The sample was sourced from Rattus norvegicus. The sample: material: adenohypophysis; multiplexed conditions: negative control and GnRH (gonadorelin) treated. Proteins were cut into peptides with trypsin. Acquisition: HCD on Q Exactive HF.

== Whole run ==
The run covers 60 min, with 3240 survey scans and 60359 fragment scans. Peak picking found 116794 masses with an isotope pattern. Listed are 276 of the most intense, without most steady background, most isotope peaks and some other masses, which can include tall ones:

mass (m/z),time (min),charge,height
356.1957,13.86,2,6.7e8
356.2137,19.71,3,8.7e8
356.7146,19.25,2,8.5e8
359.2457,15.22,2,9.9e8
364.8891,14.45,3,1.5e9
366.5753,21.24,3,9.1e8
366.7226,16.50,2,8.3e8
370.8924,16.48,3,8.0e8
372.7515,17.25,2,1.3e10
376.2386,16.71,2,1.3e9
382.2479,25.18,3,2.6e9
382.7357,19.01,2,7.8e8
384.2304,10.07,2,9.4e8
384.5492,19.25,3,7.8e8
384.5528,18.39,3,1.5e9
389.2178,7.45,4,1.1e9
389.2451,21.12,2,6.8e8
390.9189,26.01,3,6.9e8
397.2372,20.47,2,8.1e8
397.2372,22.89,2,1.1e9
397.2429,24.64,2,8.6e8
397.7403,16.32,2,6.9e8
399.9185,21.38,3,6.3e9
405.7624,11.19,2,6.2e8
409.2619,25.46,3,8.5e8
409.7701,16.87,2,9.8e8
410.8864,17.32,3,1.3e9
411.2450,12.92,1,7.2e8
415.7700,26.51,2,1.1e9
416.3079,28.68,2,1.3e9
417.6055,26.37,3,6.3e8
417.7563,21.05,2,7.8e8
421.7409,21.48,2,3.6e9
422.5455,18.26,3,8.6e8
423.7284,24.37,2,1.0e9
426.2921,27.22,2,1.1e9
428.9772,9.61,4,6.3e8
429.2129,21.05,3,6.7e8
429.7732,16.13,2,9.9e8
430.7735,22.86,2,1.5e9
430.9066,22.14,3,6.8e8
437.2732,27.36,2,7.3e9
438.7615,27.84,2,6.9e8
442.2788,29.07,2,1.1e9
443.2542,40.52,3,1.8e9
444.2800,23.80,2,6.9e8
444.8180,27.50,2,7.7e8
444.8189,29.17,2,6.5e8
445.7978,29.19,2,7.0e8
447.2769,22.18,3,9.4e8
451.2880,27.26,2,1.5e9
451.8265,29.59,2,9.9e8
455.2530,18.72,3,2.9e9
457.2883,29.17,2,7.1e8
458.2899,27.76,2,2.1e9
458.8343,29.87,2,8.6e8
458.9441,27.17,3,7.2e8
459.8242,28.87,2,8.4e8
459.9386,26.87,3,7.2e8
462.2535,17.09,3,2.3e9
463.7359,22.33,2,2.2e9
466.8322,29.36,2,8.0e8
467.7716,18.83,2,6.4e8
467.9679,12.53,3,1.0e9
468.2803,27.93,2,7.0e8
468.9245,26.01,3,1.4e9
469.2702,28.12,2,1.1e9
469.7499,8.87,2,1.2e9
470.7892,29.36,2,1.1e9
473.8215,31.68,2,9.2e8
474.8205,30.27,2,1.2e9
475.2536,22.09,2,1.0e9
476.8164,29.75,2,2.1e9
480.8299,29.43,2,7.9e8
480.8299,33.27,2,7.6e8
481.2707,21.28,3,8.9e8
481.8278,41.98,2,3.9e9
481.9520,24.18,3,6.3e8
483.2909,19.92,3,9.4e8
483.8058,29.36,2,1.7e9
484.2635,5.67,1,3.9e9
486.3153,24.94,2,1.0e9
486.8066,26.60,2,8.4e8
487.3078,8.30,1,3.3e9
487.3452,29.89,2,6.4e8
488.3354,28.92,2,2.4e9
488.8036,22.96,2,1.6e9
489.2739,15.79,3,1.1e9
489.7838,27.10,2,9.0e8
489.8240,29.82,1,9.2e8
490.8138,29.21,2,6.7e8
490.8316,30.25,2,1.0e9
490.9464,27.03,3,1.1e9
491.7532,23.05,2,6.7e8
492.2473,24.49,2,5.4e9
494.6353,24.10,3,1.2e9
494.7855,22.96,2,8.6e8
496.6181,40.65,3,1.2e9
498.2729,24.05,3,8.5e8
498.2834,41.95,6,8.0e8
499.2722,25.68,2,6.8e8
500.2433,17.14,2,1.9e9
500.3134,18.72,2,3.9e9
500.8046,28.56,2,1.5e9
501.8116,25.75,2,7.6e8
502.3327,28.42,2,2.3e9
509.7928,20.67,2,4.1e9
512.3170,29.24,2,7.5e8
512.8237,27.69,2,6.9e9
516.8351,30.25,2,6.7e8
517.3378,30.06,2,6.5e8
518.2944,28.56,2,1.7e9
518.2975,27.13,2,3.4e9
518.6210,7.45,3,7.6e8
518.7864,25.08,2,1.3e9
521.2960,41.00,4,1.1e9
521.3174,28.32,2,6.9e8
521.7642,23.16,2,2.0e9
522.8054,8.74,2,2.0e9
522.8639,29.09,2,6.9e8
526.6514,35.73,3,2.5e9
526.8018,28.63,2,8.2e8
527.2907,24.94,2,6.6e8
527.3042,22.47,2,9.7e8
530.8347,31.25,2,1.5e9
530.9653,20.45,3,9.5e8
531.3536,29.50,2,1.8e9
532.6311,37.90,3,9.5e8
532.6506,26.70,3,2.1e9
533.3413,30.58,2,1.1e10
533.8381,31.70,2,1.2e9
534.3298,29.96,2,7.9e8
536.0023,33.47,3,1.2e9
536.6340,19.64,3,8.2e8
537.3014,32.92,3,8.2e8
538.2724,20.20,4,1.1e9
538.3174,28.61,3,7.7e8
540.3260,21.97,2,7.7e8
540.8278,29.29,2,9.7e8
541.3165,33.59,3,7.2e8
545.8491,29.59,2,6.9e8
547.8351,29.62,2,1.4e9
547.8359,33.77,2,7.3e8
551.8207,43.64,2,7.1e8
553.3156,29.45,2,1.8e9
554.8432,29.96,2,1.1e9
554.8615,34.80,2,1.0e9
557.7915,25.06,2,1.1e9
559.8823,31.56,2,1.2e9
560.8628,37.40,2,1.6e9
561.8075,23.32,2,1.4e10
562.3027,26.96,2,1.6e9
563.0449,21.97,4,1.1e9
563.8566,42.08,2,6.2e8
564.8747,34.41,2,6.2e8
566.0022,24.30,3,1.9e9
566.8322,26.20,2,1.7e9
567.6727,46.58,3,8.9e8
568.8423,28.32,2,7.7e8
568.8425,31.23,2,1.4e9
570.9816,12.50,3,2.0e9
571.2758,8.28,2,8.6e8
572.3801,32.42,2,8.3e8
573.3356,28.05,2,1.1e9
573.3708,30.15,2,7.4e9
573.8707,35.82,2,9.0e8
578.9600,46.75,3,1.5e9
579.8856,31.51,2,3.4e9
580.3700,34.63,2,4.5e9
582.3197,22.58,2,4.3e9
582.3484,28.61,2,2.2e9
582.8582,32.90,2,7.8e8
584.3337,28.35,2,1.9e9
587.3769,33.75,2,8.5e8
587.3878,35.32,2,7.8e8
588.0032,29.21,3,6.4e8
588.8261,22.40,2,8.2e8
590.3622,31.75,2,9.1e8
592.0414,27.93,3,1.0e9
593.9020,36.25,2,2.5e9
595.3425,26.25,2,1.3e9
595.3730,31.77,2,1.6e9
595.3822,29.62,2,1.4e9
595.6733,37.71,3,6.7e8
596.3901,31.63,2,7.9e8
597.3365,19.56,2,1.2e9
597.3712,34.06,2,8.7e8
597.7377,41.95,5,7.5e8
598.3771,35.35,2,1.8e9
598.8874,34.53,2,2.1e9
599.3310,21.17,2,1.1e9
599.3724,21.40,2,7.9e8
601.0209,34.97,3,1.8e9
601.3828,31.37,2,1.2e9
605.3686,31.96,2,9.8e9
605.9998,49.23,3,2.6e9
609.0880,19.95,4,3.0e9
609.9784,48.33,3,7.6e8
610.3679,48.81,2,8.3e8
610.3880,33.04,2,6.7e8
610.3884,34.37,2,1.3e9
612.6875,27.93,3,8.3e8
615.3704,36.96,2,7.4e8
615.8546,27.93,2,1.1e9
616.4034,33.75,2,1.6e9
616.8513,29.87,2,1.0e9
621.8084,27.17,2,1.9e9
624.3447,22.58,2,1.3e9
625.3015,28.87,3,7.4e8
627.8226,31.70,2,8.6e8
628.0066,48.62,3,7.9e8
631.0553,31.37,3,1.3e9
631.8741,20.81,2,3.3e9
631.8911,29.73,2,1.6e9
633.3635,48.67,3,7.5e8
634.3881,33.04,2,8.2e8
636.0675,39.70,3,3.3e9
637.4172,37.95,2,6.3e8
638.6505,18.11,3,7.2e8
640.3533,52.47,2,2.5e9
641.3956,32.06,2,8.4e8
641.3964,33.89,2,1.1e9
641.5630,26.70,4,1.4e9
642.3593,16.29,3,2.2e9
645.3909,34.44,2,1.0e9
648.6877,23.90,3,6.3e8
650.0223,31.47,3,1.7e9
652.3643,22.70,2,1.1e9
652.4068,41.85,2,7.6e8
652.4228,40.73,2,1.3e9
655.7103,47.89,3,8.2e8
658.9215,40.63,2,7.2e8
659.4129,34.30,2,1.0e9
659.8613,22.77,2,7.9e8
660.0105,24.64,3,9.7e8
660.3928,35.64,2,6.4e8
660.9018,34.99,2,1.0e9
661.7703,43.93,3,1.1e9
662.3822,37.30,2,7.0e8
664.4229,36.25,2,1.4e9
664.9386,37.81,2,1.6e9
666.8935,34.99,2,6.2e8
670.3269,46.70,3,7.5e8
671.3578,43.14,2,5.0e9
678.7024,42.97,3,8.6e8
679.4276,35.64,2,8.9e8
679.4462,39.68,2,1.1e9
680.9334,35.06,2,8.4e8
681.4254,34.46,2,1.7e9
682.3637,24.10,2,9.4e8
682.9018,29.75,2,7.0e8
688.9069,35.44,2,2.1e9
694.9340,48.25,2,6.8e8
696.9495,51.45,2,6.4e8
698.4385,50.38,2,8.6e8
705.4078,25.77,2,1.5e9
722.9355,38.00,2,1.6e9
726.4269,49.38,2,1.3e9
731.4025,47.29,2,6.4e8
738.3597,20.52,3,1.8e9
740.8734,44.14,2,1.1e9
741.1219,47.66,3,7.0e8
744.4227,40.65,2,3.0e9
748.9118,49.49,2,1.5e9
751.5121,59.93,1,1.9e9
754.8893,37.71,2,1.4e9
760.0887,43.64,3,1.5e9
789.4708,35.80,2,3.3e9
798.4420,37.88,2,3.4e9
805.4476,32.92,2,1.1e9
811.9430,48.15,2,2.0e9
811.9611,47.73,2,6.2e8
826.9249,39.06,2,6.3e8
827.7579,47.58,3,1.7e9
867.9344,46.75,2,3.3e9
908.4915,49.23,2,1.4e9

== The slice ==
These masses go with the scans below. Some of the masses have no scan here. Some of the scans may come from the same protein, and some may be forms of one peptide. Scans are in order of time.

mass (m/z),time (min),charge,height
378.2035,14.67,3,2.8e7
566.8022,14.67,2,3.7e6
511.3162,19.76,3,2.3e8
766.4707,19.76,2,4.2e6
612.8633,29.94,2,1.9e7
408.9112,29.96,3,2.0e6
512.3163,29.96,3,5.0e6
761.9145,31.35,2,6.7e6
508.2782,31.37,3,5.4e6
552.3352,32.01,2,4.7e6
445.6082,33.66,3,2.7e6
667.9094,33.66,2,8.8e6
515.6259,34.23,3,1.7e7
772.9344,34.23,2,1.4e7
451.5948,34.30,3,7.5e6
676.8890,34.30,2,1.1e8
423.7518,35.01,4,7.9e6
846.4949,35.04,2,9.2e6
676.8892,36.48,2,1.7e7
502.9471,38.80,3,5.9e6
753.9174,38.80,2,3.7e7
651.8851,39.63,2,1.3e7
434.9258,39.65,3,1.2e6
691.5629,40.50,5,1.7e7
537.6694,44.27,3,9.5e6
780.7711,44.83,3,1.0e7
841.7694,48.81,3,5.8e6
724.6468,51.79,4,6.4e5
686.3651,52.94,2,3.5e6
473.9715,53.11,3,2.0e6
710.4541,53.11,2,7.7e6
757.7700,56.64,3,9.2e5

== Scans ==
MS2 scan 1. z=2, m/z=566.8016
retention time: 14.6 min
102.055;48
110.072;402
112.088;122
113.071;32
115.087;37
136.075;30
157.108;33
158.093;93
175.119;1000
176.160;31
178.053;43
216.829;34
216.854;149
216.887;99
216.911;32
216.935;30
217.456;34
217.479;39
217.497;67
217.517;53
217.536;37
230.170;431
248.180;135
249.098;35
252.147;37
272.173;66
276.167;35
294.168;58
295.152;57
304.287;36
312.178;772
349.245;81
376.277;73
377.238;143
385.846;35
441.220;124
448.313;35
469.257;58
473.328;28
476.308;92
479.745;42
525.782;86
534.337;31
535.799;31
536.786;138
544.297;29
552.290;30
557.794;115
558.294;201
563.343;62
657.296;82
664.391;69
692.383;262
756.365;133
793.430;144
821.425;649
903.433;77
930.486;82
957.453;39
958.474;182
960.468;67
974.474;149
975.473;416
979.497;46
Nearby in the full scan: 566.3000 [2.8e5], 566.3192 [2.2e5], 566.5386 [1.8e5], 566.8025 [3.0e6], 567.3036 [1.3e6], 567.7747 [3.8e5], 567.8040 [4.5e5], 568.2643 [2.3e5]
Fragment assignments:
- y1, 175.119
- y2, 312.178
- b5, 821.425
- cleaved tag, 230.170
- immonium H, 110.072
- b4, 692.383
- p-NH3++, 558.294
- a5, 793.430
- b1, 377.238
- y6, 756.365
- y3, 441.220
- immonium R-NH3, 112.088
- p-H2O++, 557.794
- y1-NH3, 158.093
- b2, 476.308
- y5, 657.296
- a1, 349.245
- a4, 664.391
- b3, 563.343
- y2-H2O, 294.168
- y2-NH3, 295.152
- immonium E, 102.055
- b6++, 479.745
- a2, 448.313
- y1-H2O, 157.108
Rank 1: (+229.16)-FVSEEHR (98%)

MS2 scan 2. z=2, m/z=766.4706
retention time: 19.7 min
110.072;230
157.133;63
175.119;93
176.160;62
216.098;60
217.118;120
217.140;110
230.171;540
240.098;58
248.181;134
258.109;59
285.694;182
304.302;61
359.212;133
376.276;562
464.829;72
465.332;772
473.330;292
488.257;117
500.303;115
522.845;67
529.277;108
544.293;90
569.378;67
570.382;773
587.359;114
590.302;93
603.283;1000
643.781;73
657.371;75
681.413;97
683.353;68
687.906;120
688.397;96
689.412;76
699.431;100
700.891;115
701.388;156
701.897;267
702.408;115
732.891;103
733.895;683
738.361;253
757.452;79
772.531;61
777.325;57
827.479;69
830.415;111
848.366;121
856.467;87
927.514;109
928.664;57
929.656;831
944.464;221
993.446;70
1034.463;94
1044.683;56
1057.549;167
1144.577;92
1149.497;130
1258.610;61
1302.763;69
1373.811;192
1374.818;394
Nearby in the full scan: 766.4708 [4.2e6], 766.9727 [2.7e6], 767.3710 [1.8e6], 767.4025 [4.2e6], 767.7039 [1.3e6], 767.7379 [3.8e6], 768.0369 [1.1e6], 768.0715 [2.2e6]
Fragment assignments:
- b3, 603.283
- y4, 929.656
- y4++, 465.332
- y1, 376.276
- cleaved tag, 230.171
- b1, 359.212
- b2, 488.257
- y5++, 522.845
- y5, 1044.683
Rank 1: (+229.16)-EEDPVK(+229.16)K(+229.16) (85%); something else (15%)
Probable second peptide in the scan: (+229.16)-AAQSNENLSNSQQEPPK(+229.16) (3+), giving y2 473.330, b3 500.303, y3 570.382, y5 827.479, b7 944.464, b8 1057.549, b9 1144.577

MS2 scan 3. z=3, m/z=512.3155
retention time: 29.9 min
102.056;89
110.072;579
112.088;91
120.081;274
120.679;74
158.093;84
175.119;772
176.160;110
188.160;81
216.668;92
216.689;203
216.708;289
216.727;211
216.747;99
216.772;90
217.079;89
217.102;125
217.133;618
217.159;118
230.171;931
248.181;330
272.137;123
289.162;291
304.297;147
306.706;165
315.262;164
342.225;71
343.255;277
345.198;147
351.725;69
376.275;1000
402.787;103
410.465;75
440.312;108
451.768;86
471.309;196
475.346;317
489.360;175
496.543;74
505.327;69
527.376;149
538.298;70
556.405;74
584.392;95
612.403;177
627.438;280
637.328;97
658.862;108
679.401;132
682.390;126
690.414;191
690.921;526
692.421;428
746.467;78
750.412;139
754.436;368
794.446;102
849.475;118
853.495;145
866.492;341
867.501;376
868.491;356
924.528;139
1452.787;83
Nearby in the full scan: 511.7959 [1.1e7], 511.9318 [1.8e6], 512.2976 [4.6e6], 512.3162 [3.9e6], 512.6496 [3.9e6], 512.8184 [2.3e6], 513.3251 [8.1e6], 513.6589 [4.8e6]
Fragment assignments: no assignments
Rank 1: no peptide assigned

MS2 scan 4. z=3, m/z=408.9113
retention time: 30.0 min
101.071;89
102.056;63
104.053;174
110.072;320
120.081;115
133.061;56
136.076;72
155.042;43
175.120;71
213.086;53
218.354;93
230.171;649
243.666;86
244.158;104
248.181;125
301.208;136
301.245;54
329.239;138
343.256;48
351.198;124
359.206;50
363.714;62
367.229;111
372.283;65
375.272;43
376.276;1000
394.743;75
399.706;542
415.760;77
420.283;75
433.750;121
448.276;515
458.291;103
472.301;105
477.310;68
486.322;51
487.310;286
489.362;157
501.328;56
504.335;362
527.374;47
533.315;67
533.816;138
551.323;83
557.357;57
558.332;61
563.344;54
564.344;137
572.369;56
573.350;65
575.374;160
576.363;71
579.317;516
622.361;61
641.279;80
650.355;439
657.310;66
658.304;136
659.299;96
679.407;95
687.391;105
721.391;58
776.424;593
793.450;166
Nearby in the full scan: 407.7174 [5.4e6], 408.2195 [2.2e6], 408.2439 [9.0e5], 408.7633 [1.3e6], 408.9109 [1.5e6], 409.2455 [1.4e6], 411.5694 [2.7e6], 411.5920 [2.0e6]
Fragment assignments:
- y1, 376.276
- cleaved tag, 230.171
- b3, 579.317
- b2, 448.276
- b4, 650.355
- y2, 504.335
- y2-NH3, 487.310
- immonium M, 104.053
- y3, 575.374
- b1, 301.208
- immonium F, 120.081
- y2-NH3++, 244.158
- immonium Q, 101.071
- a3, 551.323
- a2, 420.283
- a4, 622.361
- b5, 721.391
- y2-H2O, 486.322
Rank 1: (+229.16)-AFMAAQK(+229.16) (99%)

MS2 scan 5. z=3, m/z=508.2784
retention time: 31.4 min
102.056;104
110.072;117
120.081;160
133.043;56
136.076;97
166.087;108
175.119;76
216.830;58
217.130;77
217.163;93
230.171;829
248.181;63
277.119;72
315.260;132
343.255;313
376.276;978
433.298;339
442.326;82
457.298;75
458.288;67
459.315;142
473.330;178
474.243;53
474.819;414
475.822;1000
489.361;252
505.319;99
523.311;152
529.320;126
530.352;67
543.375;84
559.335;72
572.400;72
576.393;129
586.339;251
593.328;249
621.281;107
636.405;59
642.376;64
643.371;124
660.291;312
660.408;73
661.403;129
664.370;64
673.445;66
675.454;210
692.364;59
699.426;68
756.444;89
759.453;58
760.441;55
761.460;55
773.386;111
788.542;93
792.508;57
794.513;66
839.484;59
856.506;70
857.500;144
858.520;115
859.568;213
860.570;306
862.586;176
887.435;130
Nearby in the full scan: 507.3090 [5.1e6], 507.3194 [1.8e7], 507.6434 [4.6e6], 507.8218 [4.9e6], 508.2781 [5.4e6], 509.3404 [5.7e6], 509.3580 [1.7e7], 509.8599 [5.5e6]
Fragment assignments:
- y1, 376.276
- cleaved tag, 230.171
- b4, 660.291
- y2, 523.311
- y2-CH4SO, 459.315
- b6, 887.435
- b5, 773.386
- immonium E, 102.056
- y3-CH4SO, 572.400
- y3, 636.405
- b2, 474.243
Rank 1: (+229.16)-EDGELNLM(+15.99)K(+229.16) (99%)

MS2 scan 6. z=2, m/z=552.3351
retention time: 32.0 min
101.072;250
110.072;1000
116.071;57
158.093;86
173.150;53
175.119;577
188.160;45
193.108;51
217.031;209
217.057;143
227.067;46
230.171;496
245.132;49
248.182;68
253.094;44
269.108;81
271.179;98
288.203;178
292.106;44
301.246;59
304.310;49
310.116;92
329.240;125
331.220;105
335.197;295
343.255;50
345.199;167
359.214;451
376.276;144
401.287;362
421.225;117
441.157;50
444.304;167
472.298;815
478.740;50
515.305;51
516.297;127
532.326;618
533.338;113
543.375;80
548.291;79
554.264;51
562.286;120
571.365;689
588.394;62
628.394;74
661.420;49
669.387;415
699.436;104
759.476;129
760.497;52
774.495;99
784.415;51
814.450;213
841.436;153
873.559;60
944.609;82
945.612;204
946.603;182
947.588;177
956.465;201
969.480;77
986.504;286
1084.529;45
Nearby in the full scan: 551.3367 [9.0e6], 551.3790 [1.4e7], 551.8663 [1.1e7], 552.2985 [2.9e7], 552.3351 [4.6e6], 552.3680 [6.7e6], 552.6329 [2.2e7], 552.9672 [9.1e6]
Fragment assignments: no assignments
Rank 1: no confident match
Part of the spectrum fits: (+229.16)-EIVQDGDHMIIR (3+), giving y1 175.119, y2 288.203, y3 401.287, b2 472.298, y4 532.326, b3 571.365, y5 669.387, y6 784.415, b5 814.450, y7 841.436, y8 956.465, b7 986.504

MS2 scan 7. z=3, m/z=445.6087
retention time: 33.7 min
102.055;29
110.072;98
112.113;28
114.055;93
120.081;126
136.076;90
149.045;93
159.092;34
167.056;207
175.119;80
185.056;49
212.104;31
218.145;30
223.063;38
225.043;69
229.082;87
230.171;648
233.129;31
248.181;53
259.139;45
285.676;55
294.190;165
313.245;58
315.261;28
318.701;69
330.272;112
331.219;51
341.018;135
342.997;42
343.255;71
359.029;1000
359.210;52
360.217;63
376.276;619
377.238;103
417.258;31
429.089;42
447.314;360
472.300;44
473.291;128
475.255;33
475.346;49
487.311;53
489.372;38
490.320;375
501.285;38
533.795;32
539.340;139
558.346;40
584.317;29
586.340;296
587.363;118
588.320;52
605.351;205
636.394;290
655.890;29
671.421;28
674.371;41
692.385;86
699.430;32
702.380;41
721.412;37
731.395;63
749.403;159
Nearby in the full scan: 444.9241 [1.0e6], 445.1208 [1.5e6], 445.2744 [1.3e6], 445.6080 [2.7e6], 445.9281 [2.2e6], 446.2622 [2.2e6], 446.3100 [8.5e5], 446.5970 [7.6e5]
Fragment assignments:
- cleaved tag, 230.171
- y1, 376.276
- b3, 586.340
- y3, 636.394
- y2, 539.340
- b1, 114.055
- immonium Y, 136.076
- b2, 229.082
- y3++, 318.701
- a3, 558.346
- b4, 699.430
Rank 1: (+42.01)-ADK(+229.16)LPYK(+229.16) (98%)

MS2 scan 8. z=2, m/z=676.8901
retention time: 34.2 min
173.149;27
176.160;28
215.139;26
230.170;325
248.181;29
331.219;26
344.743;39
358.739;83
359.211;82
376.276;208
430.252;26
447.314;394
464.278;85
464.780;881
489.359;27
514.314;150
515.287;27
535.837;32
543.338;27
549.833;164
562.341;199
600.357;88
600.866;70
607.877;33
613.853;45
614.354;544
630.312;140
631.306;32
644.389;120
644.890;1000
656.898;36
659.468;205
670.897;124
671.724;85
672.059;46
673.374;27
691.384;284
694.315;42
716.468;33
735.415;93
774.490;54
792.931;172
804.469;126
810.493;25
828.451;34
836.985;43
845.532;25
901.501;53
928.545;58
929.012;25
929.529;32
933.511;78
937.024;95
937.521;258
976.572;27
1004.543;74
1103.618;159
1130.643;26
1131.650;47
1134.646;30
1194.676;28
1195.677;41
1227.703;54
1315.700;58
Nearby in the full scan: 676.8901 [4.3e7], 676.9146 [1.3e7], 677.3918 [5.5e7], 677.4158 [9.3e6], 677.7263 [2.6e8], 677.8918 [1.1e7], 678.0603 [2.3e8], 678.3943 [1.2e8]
Fragment assignments:
- p-CH4SO++, 644.890
- cleaved tag, 230.170
- y1, 376.276
- y4, 659.468
- b4-CH4SO, 630.312
- y5, 774.490
- b4, 694.315
- b3-CH4SO, 515.287
- y7, 976.572
- y2, 489.359
- y6, 845.532
Rank 1: (+229.16)-M(+15.99)MAN(+0.98)GILK(+229.16) (85%); something else (15%)

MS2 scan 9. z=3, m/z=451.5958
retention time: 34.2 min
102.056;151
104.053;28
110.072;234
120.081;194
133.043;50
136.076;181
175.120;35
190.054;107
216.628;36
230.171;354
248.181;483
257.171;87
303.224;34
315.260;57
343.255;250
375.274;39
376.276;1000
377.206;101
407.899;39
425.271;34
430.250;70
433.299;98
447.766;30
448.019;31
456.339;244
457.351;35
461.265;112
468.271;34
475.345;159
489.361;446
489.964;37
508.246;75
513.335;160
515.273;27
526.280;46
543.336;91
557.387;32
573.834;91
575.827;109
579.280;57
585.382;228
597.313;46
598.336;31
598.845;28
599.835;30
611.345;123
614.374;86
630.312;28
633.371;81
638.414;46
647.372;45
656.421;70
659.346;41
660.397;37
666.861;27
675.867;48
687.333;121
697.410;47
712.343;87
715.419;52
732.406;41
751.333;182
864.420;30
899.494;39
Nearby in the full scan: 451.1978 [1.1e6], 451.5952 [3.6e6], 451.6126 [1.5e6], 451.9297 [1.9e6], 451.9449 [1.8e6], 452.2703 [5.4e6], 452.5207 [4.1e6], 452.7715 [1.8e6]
Fragment assignments:
- y1, 376.276
- y2, 489.361
- cleaved tag, 230.171
- b5, 751.333
- b5-CH4SO, 687.333
- b1, 377.206
- b2, 508.246
- b3, 579.280
- b6, 864.420
- b4-CH4SO, 630.312
- immonium M, 104.053
Rank 1: (+229.16)-M(+15.99)MAN(+0.98)GILK(+229.16) (95%)

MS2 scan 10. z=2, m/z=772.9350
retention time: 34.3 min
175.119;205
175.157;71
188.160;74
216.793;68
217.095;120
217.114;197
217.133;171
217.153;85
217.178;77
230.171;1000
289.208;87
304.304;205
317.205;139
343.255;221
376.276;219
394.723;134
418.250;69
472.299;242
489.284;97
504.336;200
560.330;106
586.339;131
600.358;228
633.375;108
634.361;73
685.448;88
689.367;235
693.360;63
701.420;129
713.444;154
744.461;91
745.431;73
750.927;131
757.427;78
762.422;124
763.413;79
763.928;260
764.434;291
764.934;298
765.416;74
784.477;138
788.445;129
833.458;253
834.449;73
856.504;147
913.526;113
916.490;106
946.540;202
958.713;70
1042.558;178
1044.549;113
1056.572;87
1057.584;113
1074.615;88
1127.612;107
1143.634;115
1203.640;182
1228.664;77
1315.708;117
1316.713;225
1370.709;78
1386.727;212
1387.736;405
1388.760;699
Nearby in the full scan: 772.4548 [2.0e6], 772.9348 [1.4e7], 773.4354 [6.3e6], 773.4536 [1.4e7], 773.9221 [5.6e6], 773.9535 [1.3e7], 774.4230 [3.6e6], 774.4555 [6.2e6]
Fragment assignments:
- cleaved tag, 230.171
- p-NH3++ 13C, 764.934
- p-NH3++, 764.434
- p-H2O++, 763.928
- b5, 689.367
- y1, 175.119
- y7, 856.504
- b1, 317.205
- b6, 788.445
- b9, 1143.634
- y9 13C, 1057.584
- b8, 1044.549
- y10, 1127.612
- b7, 916.490
- b4, 560.330
- b3, 489.284
- a1, 289.208
- y9, 1056.572
- y6, 757.427
- y11, 1228.664
- b2, 418.250
Rank 1: (+229.16)-STAAEVQQVLNR (99%)

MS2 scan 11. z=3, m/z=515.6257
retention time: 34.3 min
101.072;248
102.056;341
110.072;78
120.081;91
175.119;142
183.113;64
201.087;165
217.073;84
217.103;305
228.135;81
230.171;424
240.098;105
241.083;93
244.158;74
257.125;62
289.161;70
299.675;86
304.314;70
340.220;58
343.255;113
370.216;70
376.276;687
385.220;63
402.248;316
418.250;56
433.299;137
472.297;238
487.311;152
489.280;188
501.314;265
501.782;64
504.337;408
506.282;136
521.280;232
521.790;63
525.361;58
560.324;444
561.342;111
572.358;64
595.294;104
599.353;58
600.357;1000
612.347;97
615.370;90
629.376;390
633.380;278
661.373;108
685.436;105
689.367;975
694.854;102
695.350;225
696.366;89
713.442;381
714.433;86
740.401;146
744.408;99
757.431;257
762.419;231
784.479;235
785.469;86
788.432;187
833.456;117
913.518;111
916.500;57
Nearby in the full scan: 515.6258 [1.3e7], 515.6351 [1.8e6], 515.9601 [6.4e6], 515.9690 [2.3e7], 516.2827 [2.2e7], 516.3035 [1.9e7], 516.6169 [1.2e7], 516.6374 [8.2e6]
The same neutral mass as scan 10, at another charge and at about the same time. Recurring here: scan 10's b2, b4, b5, b6, b7, y1 and y6.
Fragment assignments:
- b5, 689.367
- b4, 560.324
- cleaved tag, 230.171
- y5, 629.376
- immonium E, 102.056
- y3, 402.248
- y4, 501.314
- y6, 757.431
- immonium Q, 101.072
- b6, 788.432
- y6-NH3, 740.401
- y1, 175.119
- a5, 661.373
- y5-NH3, 612.347
- y2, 289.161
- y3-NH3, 385.220
- b7, 916.500
- b2, 418.250
Rank 1: (+229.16)-STAAEVQQVLNR (99%)

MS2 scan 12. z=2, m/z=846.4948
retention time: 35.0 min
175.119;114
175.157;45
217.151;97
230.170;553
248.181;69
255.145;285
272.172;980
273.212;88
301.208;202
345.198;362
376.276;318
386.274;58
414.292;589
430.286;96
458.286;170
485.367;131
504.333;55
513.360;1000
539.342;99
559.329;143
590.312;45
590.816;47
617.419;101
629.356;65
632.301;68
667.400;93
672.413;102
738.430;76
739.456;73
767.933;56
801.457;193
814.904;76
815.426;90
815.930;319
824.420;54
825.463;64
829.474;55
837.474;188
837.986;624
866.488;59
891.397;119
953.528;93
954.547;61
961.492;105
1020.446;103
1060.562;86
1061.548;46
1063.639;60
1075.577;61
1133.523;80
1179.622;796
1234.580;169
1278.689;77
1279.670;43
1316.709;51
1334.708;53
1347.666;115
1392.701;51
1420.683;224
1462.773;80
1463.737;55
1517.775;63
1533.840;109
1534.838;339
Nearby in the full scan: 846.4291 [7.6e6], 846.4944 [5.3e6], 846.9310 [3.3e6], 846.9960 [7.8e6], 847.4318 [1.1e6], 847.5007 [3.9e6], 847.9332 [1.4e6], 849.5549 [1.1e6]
Fragment assignments:
- b3, 513.360
- y10, 1179.622
- p-NH3++, 837.986
- b2, 414.292
- cleaved tag, 230.170
- y1, 376.276
- b1, 301.208
- a3, 485.367
- y2, 539.342
- y8, 953.528
- y4, 667.400
- a1, 273.212
- y11, 1278.689
- y5, 738.430
- b5, 739.456
- b8, 954.547
- y7, 866.488
- b12, 1316.709
- y10++ 13C, 590.816
- y10++, 590.312
Rank 1: (+229.16)-ALVPESGAAGAYK(+229.16) (99%)
Probable second peptide in the scan: (+229.16)-DITLEC(+57.02)VSSGEPR (2+), giving y1 175.119, y2 272.172, b3 559.329, y6 632.301, b4 672.413, b5 801.457, y8 891.397, b6 961.492, y9 1020.446, b7 1060.562, y10 1133.523, y11 1234.580, y12 1347.666, b11 1420.683

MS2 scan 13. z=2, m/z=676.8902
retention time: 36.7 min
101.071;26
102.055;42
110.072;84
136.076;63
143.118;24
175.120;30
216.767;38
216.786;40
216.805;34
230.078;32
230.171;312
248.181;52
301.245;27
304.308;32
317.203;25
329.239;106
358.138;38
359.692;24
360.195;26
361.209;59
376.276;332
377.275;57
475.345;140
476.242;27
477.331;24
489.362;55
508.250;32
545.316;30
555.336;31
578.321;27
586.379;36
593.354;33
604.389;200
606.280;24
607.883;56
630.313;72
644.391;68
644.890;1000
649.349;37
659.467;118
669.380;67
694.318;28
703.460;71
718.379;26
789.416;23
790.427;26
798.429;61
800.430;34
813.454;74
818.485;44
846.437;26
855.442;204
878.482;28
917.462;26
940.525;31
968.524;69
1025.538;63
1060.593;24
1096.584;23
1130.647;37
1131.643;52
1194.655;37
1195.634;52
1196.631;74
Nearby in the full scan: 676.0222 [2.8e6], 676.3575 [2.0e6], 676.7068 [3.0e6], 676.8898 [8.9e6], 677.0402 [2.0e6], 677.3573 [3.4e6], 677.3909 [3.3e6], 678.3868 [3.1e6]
The same precursor as scan 8, but 2 min later. A modification may sit on another residue here, which would move the fragments between the two sites. Shared peaks include scan 8's b4, y1, y2 and y4.
Fragment assignments:
- p-CH4SO++, 644.890
- y1, 376.276
- cleaved tag, 230.171
- y4, 659.467
- b4-CH4SO, 630.313
- b1, 361.209
- y2, 489.362
- b2, 508.250
- b4, 694.318
Rank 1: (+229.16)-MM(+15.99)AN(+0.98)GILK(+229.16) (55%); something else (45%)

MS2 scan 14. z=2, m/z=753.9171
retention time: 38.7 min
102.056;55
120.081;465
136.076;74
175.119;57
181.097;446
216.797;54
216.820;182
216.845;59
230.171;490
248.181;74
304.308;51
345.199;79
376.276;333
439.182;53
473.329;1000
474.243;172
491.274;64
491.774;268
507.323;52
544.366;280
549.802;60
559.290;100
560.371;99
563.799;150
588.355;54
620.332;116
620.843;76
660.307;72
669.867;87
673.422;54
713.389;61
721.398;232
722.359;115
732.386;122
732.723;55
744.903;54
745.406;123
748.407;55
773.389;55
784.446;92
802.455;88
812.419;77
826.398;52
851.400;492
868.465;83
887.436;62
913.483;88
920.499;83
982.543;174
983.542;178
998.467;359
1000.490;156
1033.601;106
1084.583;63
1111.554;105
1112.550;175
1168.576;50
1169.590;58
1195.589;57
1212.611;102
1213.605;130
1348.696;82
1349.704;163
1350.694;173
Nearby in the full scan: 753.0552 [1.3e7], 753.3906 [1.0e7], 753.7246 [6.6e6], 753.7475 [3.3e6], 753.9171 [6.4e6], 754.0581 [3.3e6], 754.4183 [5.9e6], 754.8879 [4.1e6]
Relative to scan 5, the neutral mass is about 15.99 Da lighter. Recurring here: that scan's b2, b4, b5, b6 and y1. Shifted by that mass: that scan's y2 to 507.323.
Fragment assignments:
- cleaved tag, 230.171
- y1, 376.276
- b2, 474.243
- p-NH3++, 745.406
- y7, 1033.601
- b4, 660.307
- b6, 887.436
- immonium E, 102.056
- b5, 773.389
- p-H2O++, 744.903
- y2, 507.323
Rank 1: (+229.16)-EDGELNLMK(+229.16) (90%)

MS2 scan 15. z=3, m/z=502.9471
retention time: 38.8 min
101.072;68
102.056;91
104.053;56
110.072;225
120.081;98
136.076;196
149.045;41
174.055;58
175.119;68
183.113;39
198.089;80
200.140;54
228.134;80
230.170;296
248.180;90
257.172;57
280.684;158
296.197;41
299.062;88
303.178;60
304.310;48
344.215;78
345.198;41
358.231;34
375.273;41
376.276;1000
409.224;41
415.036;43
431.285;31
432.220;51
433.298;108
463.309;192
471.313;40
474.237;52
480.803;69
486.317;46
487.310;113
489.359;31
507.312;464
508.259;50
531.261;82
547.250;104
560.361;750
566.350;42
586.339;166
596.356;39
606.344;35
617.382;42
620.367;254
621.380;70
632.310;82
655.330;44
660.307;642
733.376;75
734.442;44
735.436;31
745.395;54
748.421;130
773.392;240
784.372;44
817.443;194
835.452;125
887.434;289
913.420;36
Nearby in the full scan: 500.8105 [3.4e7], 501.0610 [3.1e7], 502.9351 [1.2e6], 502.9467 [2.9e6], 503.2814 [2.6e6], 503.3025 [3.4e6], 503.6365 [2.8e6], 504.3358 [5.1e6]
The same neutral mass as scan 14, in a different charge state and at about the same time. Recurring here: scan 14's b2, b4, b5, b6, y1 and y2.
Fragment assignments:
- y1, 376.276
- b4, 660.307
- y2, 507.312
- cleaved tag, 230.170
- b6, 887.434
- b5, 773.392
- immonium E, 102.056
- b3, 531.261
- a4, 632.310
- immonium M, 104.053
- a5, 745.395
- b2, 474.237
- y4, 734.442
Rank 1: (+229.16)-EDGELNLMK(+229.16) (98%)
Probable second peptide in the scan: (+229.16)-QLDM(+15.99)ILDEQR (3+), giving y1 175.119, y2 303.178, y3 432.220, b2 471.313, y4 547.250, b3 586.339, b4 733.376

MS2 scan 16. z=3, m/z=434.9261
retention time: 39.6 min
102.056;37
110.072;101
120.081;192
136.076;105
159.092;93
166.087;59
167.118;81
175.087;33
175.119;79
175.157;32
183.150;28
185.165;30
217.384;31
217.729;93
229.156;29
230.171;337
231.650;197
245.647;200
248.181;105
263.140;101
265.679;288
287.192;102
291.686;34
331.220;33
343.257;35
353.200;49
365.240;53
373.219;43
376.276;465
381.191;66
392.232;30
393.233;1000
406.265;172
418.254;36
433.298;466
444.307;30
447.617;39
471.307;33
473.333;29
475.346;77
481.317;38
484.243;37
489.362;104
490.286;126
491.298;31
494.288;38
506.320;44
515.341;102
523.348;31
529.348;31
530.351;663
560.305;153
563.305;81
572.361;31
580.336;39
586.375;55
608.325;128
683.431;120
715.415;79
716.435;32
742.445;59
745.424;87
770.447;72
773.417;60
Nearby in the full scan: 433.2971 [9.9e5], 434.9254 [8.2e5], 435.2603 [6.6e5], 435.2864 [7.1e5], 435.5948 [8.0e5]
Fragment assignments:
- b1, 393.233
- y3, 530.351
- y2, 433.298
- y1, 376.276
- cleaved tag, 230.171
- y3++, 265.679
- b2, 490.286
- immonium Y, 136.076
- immonium W, 159.092
- a4, 745.424
- PPW internal, 381.191
- b4, 773.417
- a1, 365.240
- y4, 716.435
Rank 1: (+229.16)-YPPWPGK(+229.16) (99%)

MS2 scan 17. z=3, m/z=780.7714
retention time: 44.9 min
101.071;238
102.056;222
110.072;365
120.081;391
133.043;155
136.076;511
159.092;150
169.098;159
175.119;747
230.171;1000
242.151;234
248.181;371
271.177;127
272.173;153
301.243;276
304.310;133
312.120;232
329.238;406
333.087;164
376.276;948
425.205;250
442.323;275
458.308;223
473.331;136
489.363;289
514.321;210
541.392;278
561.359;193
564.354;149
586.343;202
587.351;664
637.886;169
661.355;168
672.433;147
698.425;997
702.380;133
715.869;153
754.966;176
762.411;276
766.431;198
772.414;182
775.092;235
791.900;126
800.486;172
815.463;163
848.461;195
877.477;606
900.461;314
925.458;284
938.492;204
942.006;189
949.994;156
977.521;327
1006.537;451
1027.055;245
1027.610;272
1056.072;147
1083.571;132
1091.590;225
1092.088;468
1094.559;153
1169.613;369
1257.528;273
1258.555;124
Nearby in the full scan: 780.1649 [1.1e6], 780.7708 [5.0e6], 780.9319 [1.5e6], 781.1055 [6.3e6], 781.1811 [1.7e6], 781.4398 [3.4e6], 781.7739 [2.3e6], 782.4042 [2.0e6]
Fragment assignments:
- cleaved tag, 230.171
- y1, 175.119
- y5, 587.351
- b14++, 877.477
- y18++, 1006.537
- b1, 329.238
- y10, 1169.613
- b16++, 977.521
- y16++, 900.461
- b3, 541.392
- a1, 301.243
- b2, 442.323
- b17++, 1027.055
- immonium Q, 101.071
- p-NH3+++, 775.092
- y4, 458.308
- immonium E, 102.056
- b9++, 586.343
- b15++, 942.006
- b6, 800.486
- y7, 815.463
- y17++, 949.994
- b4, 672.433
- y6, 702.380
- y2-NH3, 271.177
Rank 1: (+229.16)-VLVMGATNRPQELDEAVLR (99%)

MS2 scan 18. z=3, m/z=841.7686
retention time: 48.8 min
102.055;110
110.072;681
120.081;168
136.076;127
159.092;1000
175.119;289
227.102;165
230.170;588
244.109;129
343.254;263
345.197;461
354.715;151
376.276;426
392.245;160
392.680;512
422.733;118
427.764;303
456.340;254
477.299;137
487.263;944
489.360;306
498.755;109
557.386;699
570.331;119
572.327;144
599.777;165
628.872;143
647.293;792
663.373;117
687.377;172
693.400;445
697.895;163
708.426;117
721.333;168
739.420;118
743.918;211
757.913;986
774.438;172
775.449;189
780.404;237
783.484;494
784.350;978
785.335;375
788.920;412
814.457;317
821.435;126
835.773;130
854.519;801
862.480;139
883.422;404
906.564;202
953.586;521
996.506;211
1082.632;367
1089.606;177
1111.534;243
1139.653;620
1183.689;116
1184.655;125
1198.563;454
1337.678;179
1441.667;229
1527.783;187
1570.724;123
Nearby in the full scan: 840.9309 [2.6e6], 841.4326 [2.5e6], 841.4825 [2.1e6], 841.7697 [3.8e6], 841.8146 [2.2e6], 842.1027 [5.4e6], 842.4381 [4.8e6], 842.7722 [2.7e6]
Fragment assignments:
- immonium W, 159.092
- y6, 784.350
- y4, 487.263
- b6, 854.519
- y5, 647.293
- b3, 557.386
- immonium H, 110.072
- b9, 1139.653
- cleaved tag, 230.170
- b7, 953.586
- y6++, 392.680
- b5, 783.484
- y10, 1198.563
- y7, 883.422
- b8, 1082.632
- y1, 175.119
- b1, 343.254
- b2, 456.340
- y9, 1111.534
- y12, 1441.667
- y8, 996.506
- b12, 1527.783
- y12++, 721.333
- PE internal, 227.102
- GW internal, 244.109
- immonium E, 102.055
- y8++, 498.755
Rank 1: (+229.16)-LLTPEAVEGWSDLVHC(+57.02)PSQR (99%)

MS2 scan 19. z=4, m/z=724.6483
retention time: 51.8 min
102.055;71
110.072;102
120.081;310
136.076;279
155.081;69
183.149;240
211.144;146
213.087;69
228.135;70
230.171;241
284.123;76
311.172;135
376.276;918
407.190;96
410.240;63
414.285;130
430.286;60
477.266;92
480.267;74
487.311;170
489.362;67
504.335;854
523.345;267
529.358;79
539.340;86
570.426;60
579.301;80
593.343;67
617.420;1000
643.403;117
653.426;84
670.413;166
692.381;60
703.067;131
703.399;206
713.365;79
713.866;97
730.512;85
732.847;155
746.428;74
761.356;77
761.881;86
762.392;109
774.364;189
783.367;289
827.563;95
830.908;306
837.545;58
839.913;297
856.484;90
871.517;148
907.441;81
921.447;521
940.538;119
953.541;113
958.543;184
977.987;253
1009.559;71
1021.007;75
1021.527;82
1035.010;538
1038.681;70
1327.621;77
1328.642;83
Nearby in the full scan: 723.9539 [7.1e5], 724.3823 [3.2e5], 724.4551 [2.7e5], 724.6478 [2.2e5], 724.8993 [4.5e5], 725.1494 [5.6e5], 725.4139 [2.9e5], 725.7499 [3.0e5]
Fragment assignments:
- y3, 617.420
- y1, 376.276
- y2, 504.335
- b15++, 1035.010
- b13++, 921.447
- immonium F, 120.081
- b12-H2O++, 830.908
- b12++, 839.913
- b11++, 783.367
- immonium Y, 136.076
- b14++, 977.987
- cleaved tag, 230.171
- PL-CO internal, 183.149
- b11-H2O++, 774.364
- y2-NH3, 487.311
- b10++, 732.847
- PL internal, 211.144
- y5++, 414.285
- immonium H, 110.072
- y5, 827.563
- y4, 730.512
- b3, 579.301
- b9, 1327.621
- immonium E, 102.055
- LN internal, 228.135
- b4, 692.381
Rank 1: (+229.16)-FSDLTEEEFHTIYLNPLLQK(+229.16) (99%)

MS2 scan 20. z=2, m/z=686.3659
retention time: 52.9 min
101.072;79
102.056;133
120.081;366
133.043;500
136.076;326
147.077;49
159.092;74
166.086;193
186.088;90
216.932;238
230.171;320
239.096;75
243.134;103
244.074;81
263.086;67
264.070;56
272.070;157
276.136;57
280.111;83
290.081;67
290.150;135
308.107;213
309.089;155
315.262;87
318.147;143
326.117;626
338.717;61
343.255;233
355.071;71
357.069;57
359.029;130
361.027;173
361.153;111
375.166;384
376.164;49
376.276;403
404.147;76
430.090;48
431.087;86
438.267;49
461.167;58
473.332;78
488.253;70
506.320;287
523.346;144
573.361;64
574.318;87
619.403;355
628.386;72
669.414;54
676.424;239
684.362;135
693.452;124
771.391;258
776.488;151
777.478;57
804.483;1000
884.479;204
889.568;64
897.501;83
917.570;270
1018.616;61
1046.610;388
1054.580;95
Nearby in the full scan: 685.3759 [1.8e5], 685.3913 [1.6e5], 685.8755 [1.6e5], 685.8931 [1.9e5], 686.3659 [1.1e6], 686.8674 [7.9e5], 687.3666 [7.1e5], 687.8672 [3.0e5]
Fragment assignments:
- b5, 804.483
- y2, 326.117
- immonium C(cam), 133.043
- b7, 1046.610
- immonium F, 120.081
- b3, 619.403
- immonium Y, 136.076
- cleaved tag, 230.171
- b2, 506.320
- b6, 917.570
- b4, 676.424
- b1, 343.255
- y2-H2O, 308.107
- y1, 166.086
- EC(+57.02)-H2O internal, 272.070
- a5, 776.488
- immonium E, 102.056
- LE internal, 243.134
- GQ internal, 186.088
- a1, 315.262
- immonium Q, 101.072
- EC(+57.02) internal, 290.081
- a6, 889.568
- a7, 1018.616
Rank 1: (+229.16)-IYLGQLEC(+57.02)F (99%)

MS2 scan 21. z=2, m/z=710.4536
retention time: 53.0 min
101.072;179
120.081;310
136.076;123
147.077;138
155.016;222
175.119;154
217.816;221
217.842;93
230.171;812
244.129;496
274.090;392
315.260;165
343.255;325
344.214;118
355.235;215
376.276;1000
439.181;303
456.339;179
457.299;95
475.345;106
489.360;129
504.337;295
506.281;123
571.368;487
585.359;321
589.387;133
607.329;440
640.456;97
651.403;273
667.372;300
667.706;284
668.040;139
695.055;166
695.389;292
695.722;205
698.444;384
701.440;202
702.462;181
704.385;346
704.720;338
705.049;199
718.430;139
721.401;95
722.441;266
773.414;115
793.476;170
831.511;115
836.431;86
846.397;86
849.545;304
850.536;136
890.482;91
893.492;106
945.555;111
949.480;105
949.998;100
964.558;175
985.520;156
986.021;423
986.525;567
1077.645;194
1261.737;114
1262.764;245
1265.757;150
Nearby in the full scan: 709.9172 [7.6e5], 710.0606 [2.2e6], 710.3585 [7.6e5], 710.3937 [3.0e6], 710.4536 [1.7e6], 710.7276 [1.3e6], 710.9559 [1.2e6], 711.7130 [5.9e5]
Fragment assignments:
- y1, 376.276
- cleaved tag, 230.171
- b3, 571.368
- b1, 343.255
- immonium F, 120.081
- y5, 849.545
- p-H2O++, 701.440
- y7, 1077.645
- y4, 702.462
- b2, 456.339
- y6, 964.558
- a1, 315.260
- b4, 718.430
- y3, 589.387
- b5, 831.511
- b6, 945.555
- y2, 475.345
Rank 1: (+229.16)-LLDFLNVK(+229.16) (99%)

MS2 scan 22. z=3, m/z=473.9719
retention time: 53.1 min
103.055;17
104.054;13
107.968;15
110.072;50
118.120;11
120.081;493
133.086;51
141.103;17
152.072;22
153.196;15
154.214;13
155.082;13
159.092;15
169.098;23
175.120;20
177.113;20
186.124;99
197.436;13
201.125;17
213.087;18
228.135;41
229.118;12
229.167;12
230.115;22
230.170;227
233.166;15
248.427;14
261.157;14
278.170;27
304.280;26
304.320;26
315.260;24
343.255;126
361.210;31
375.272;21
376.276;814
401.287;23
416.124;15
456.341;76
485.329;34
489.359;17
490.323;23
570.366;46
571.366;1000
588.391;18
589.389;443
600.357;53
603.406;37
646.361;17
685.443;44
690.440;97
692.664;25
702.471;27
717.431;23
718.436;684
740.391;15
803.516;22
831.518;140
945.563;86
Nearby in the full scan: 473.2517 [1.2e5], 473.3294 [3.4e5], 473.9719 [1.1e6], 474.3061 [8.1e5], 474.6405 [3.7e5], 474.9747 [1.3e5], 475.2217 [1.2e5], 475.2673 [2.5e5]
The same neutral mass as scan 21, in a different charge state and at about the same time. The peaks in common include scan 21's b2, b3, b4, b5, b6, y1, y3 and y4.
Fragment assignments:
- b3, 571.366
- y1, 376.276
- b4, 718.436
- immonium F, 120.081
- y3, 589.389
- cleaved tag, 230.170
- b5, 831.518
- b1, 343.255
- a4, 690.440
- b6, 945.563
- b2, 456.341
- y4-NH3, 685.443
- LN internal, 228.135
- y4, 702.471
- a1, 315.260
- LD-CO internal, 201.125
- LD internal, 229.118
Rank 1: (+229.16)-LLDFLNVK(+229.16) (99%)

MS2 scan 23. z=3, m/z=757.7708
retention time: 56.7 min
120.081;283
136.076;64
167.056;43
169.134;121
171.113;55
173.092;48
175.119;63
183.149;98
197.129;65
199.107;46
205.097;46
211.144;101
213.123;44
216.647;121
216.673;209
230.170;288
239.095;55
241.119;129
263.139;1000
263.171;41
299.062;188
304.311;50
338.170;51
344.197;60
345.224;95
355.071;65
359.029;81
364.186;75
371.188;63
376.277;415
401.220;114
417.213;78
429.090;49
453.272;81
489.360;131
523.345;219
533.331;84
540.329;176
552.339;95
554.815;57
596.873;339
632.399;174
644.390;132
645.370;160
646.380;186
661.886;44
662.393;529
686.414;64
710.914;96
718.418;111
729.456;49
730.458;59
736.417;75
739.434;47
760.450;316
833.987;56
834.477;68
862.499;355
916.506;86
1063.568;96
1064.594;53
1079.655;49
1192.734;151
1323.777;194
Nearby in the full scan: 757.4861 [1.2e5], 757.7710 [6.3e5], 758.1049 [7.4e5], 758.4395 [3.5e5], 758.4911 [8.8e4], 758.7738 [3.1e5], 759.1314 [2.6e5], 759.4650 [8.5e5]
Fragment assignments:
- y2, 263.139
- b7++, 662.393
- b11++, 862.499
- b6++, 596.873
- b9++, 760.450
- cleaved tag, 230.170
- immonium F, 120.081
- b7, 1323.777
- b5++, 540.329
- b6, 1192.734
- PV-CO internal, 169.134
- PVFG internal, 401.220
- b8++, 710.914
- y4-H2O, 417.213
- y3, 364.186
- PV internal, 197.129
- immonium Y, 136.076
- PVF internal, 344.197
- b10++, 833.987
- GI internal, 171.113
- b5, 1079.655
- AT internal, 173.092
- FG internal, 205.097
- TP internal, 199.107
Rank 1: (+229.16)-K(+229.16)YETVIMPVFGIATPF (99%)

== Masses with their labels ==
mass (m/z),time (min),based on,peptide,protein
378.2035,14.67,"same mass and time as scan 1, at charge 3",(+229.16)-FVSEEHR,Esrp1
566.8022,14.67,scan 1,(+229.16)-FVSEEHR,Esrp1
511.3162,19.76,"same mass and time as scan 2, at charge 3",(+229.16)-EEDPVK(+229.16)K(+229.16),pRM10
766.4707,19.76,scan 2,(+229.16)-EEDPVK(+229.16)K(+229.16),pRM10
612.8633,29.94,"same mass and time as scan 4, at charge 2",(+229.16)-AFMAAQK(+229.16),Esrp1
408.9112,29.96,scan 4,(+229.16)-AFMAAQK(+229.16),Esrp1
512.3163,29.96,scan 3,no label,-
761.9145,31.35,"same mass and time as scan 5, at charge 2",(+229.16)-EDGELNLM(+15.99)K(+229.16),Supt16h
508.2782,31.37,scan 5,(+229.16)-EDGELNLM(+15.99)K(+229.16),Supt16h
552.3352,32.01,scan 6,no label,-
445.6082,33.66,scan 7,(+42.01)-ADK(+229.16)LPYK(+229.16),Ahcy
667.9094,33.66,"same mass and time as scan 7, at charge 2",(+42.01)-ADK(+229.16)LPYK(+229.16),Ahcy
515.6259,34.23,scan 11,(+229.16)-STAAEVQQVLNR,Esrp1 (or a close relative)
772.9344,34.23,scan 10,(+229.16)-STAAEVQQVLNR,Esrp1 (or a close relative)
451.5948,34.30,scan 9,(+229.16)-M(+15.99)MAN(+0.98)GILK(+229.16),Ahcy
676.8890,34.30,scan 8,(+229.16)-M(+15.99)MAN(+0.98)GILK(+229.16),Ahcy
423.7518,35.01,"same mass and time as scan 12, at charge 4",(+229.16)-ALVPESGAAGAYK(+229.16),Xrcc4
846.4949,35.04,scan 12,(+229.16)-ALVPESGAAGAYK(+229.16),Xrcc4
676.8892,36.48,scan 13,(+229.16)-MM(+15.99)AN(+0.98)GILK(+229.16) (uncertain),"Ahcy, if the peptide is right"
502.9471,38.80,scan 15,(+229.16)-EDGELNLMK(+229.16),Supt16h
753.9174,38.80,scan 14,(+229.16)-EDGELNLMK(+229.16),Supt16h
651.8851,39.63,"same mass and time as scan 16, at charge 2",(+229.16)-YPPWPGK(+229.16),Glyr1
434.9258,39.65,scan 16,(+229.16)-YPPWPGK(+229.16),Glyr1
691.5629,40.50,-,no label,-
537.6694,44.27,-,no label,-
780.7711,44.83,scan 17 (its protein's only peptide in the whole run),(+229.16)-VLVMGATNRPQELDEAVLR,Spast (rests on one peptide)
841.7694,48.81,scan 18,(+229.16)-LLTPEAVEGWSDLVHC(+57.02)PSQR,Dipk2a
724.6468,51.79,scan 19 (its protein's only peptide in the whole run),(+229.16)-FSDLTEEEFHTIYLNPLLQK(+229.16),Ctsf (rests on one peptide)
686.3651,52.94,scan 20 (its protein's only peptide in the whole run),(+229.16)-IYLGQLEC(+57.02)F,Gmds (rests on one peptide)
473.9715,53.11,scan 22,(+229.16)-LLDFLNVK(+229.16),Dipk2a
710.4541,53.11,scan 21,(+229.16)-LLDFLNVK(+229.16),Dipk2a
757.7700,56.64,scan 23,(+229.16)-K(+229.16)YETVIMPVFGIATPF,Supt16h

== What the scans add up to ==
- Scans 1, 4, 10 and 11: 3 peptides of Epithelial splicing regulatory protein 1 (Esrp1, B2RYD2). These scans cover residues 273-279, 404-415 and 501-507 of its 677 residues. 1 of the peptides could also come from a close relative.
- Scans 5, 14, 15 and 23: 2 peptides of FACT complex subunit (Supt16h, D4A4J0). These scans cover residues 176-184 and 534-549 of its 1047 residues.
- Scans 7, 8 and 9: 2 peptides of Adenosylhomocysteinase (Ahcy, P10760). These scans cover residues 2-8 and 167-174 of its 432 residues. Scan 13 may belong here too.
- Scans 18, 21 and 22: 2 peptides of Divergent protein kinase domain 2A (Dipk2a, A0A0G2K1M5). These scans cover residues 82-89 and 155-174 of its 430 residues.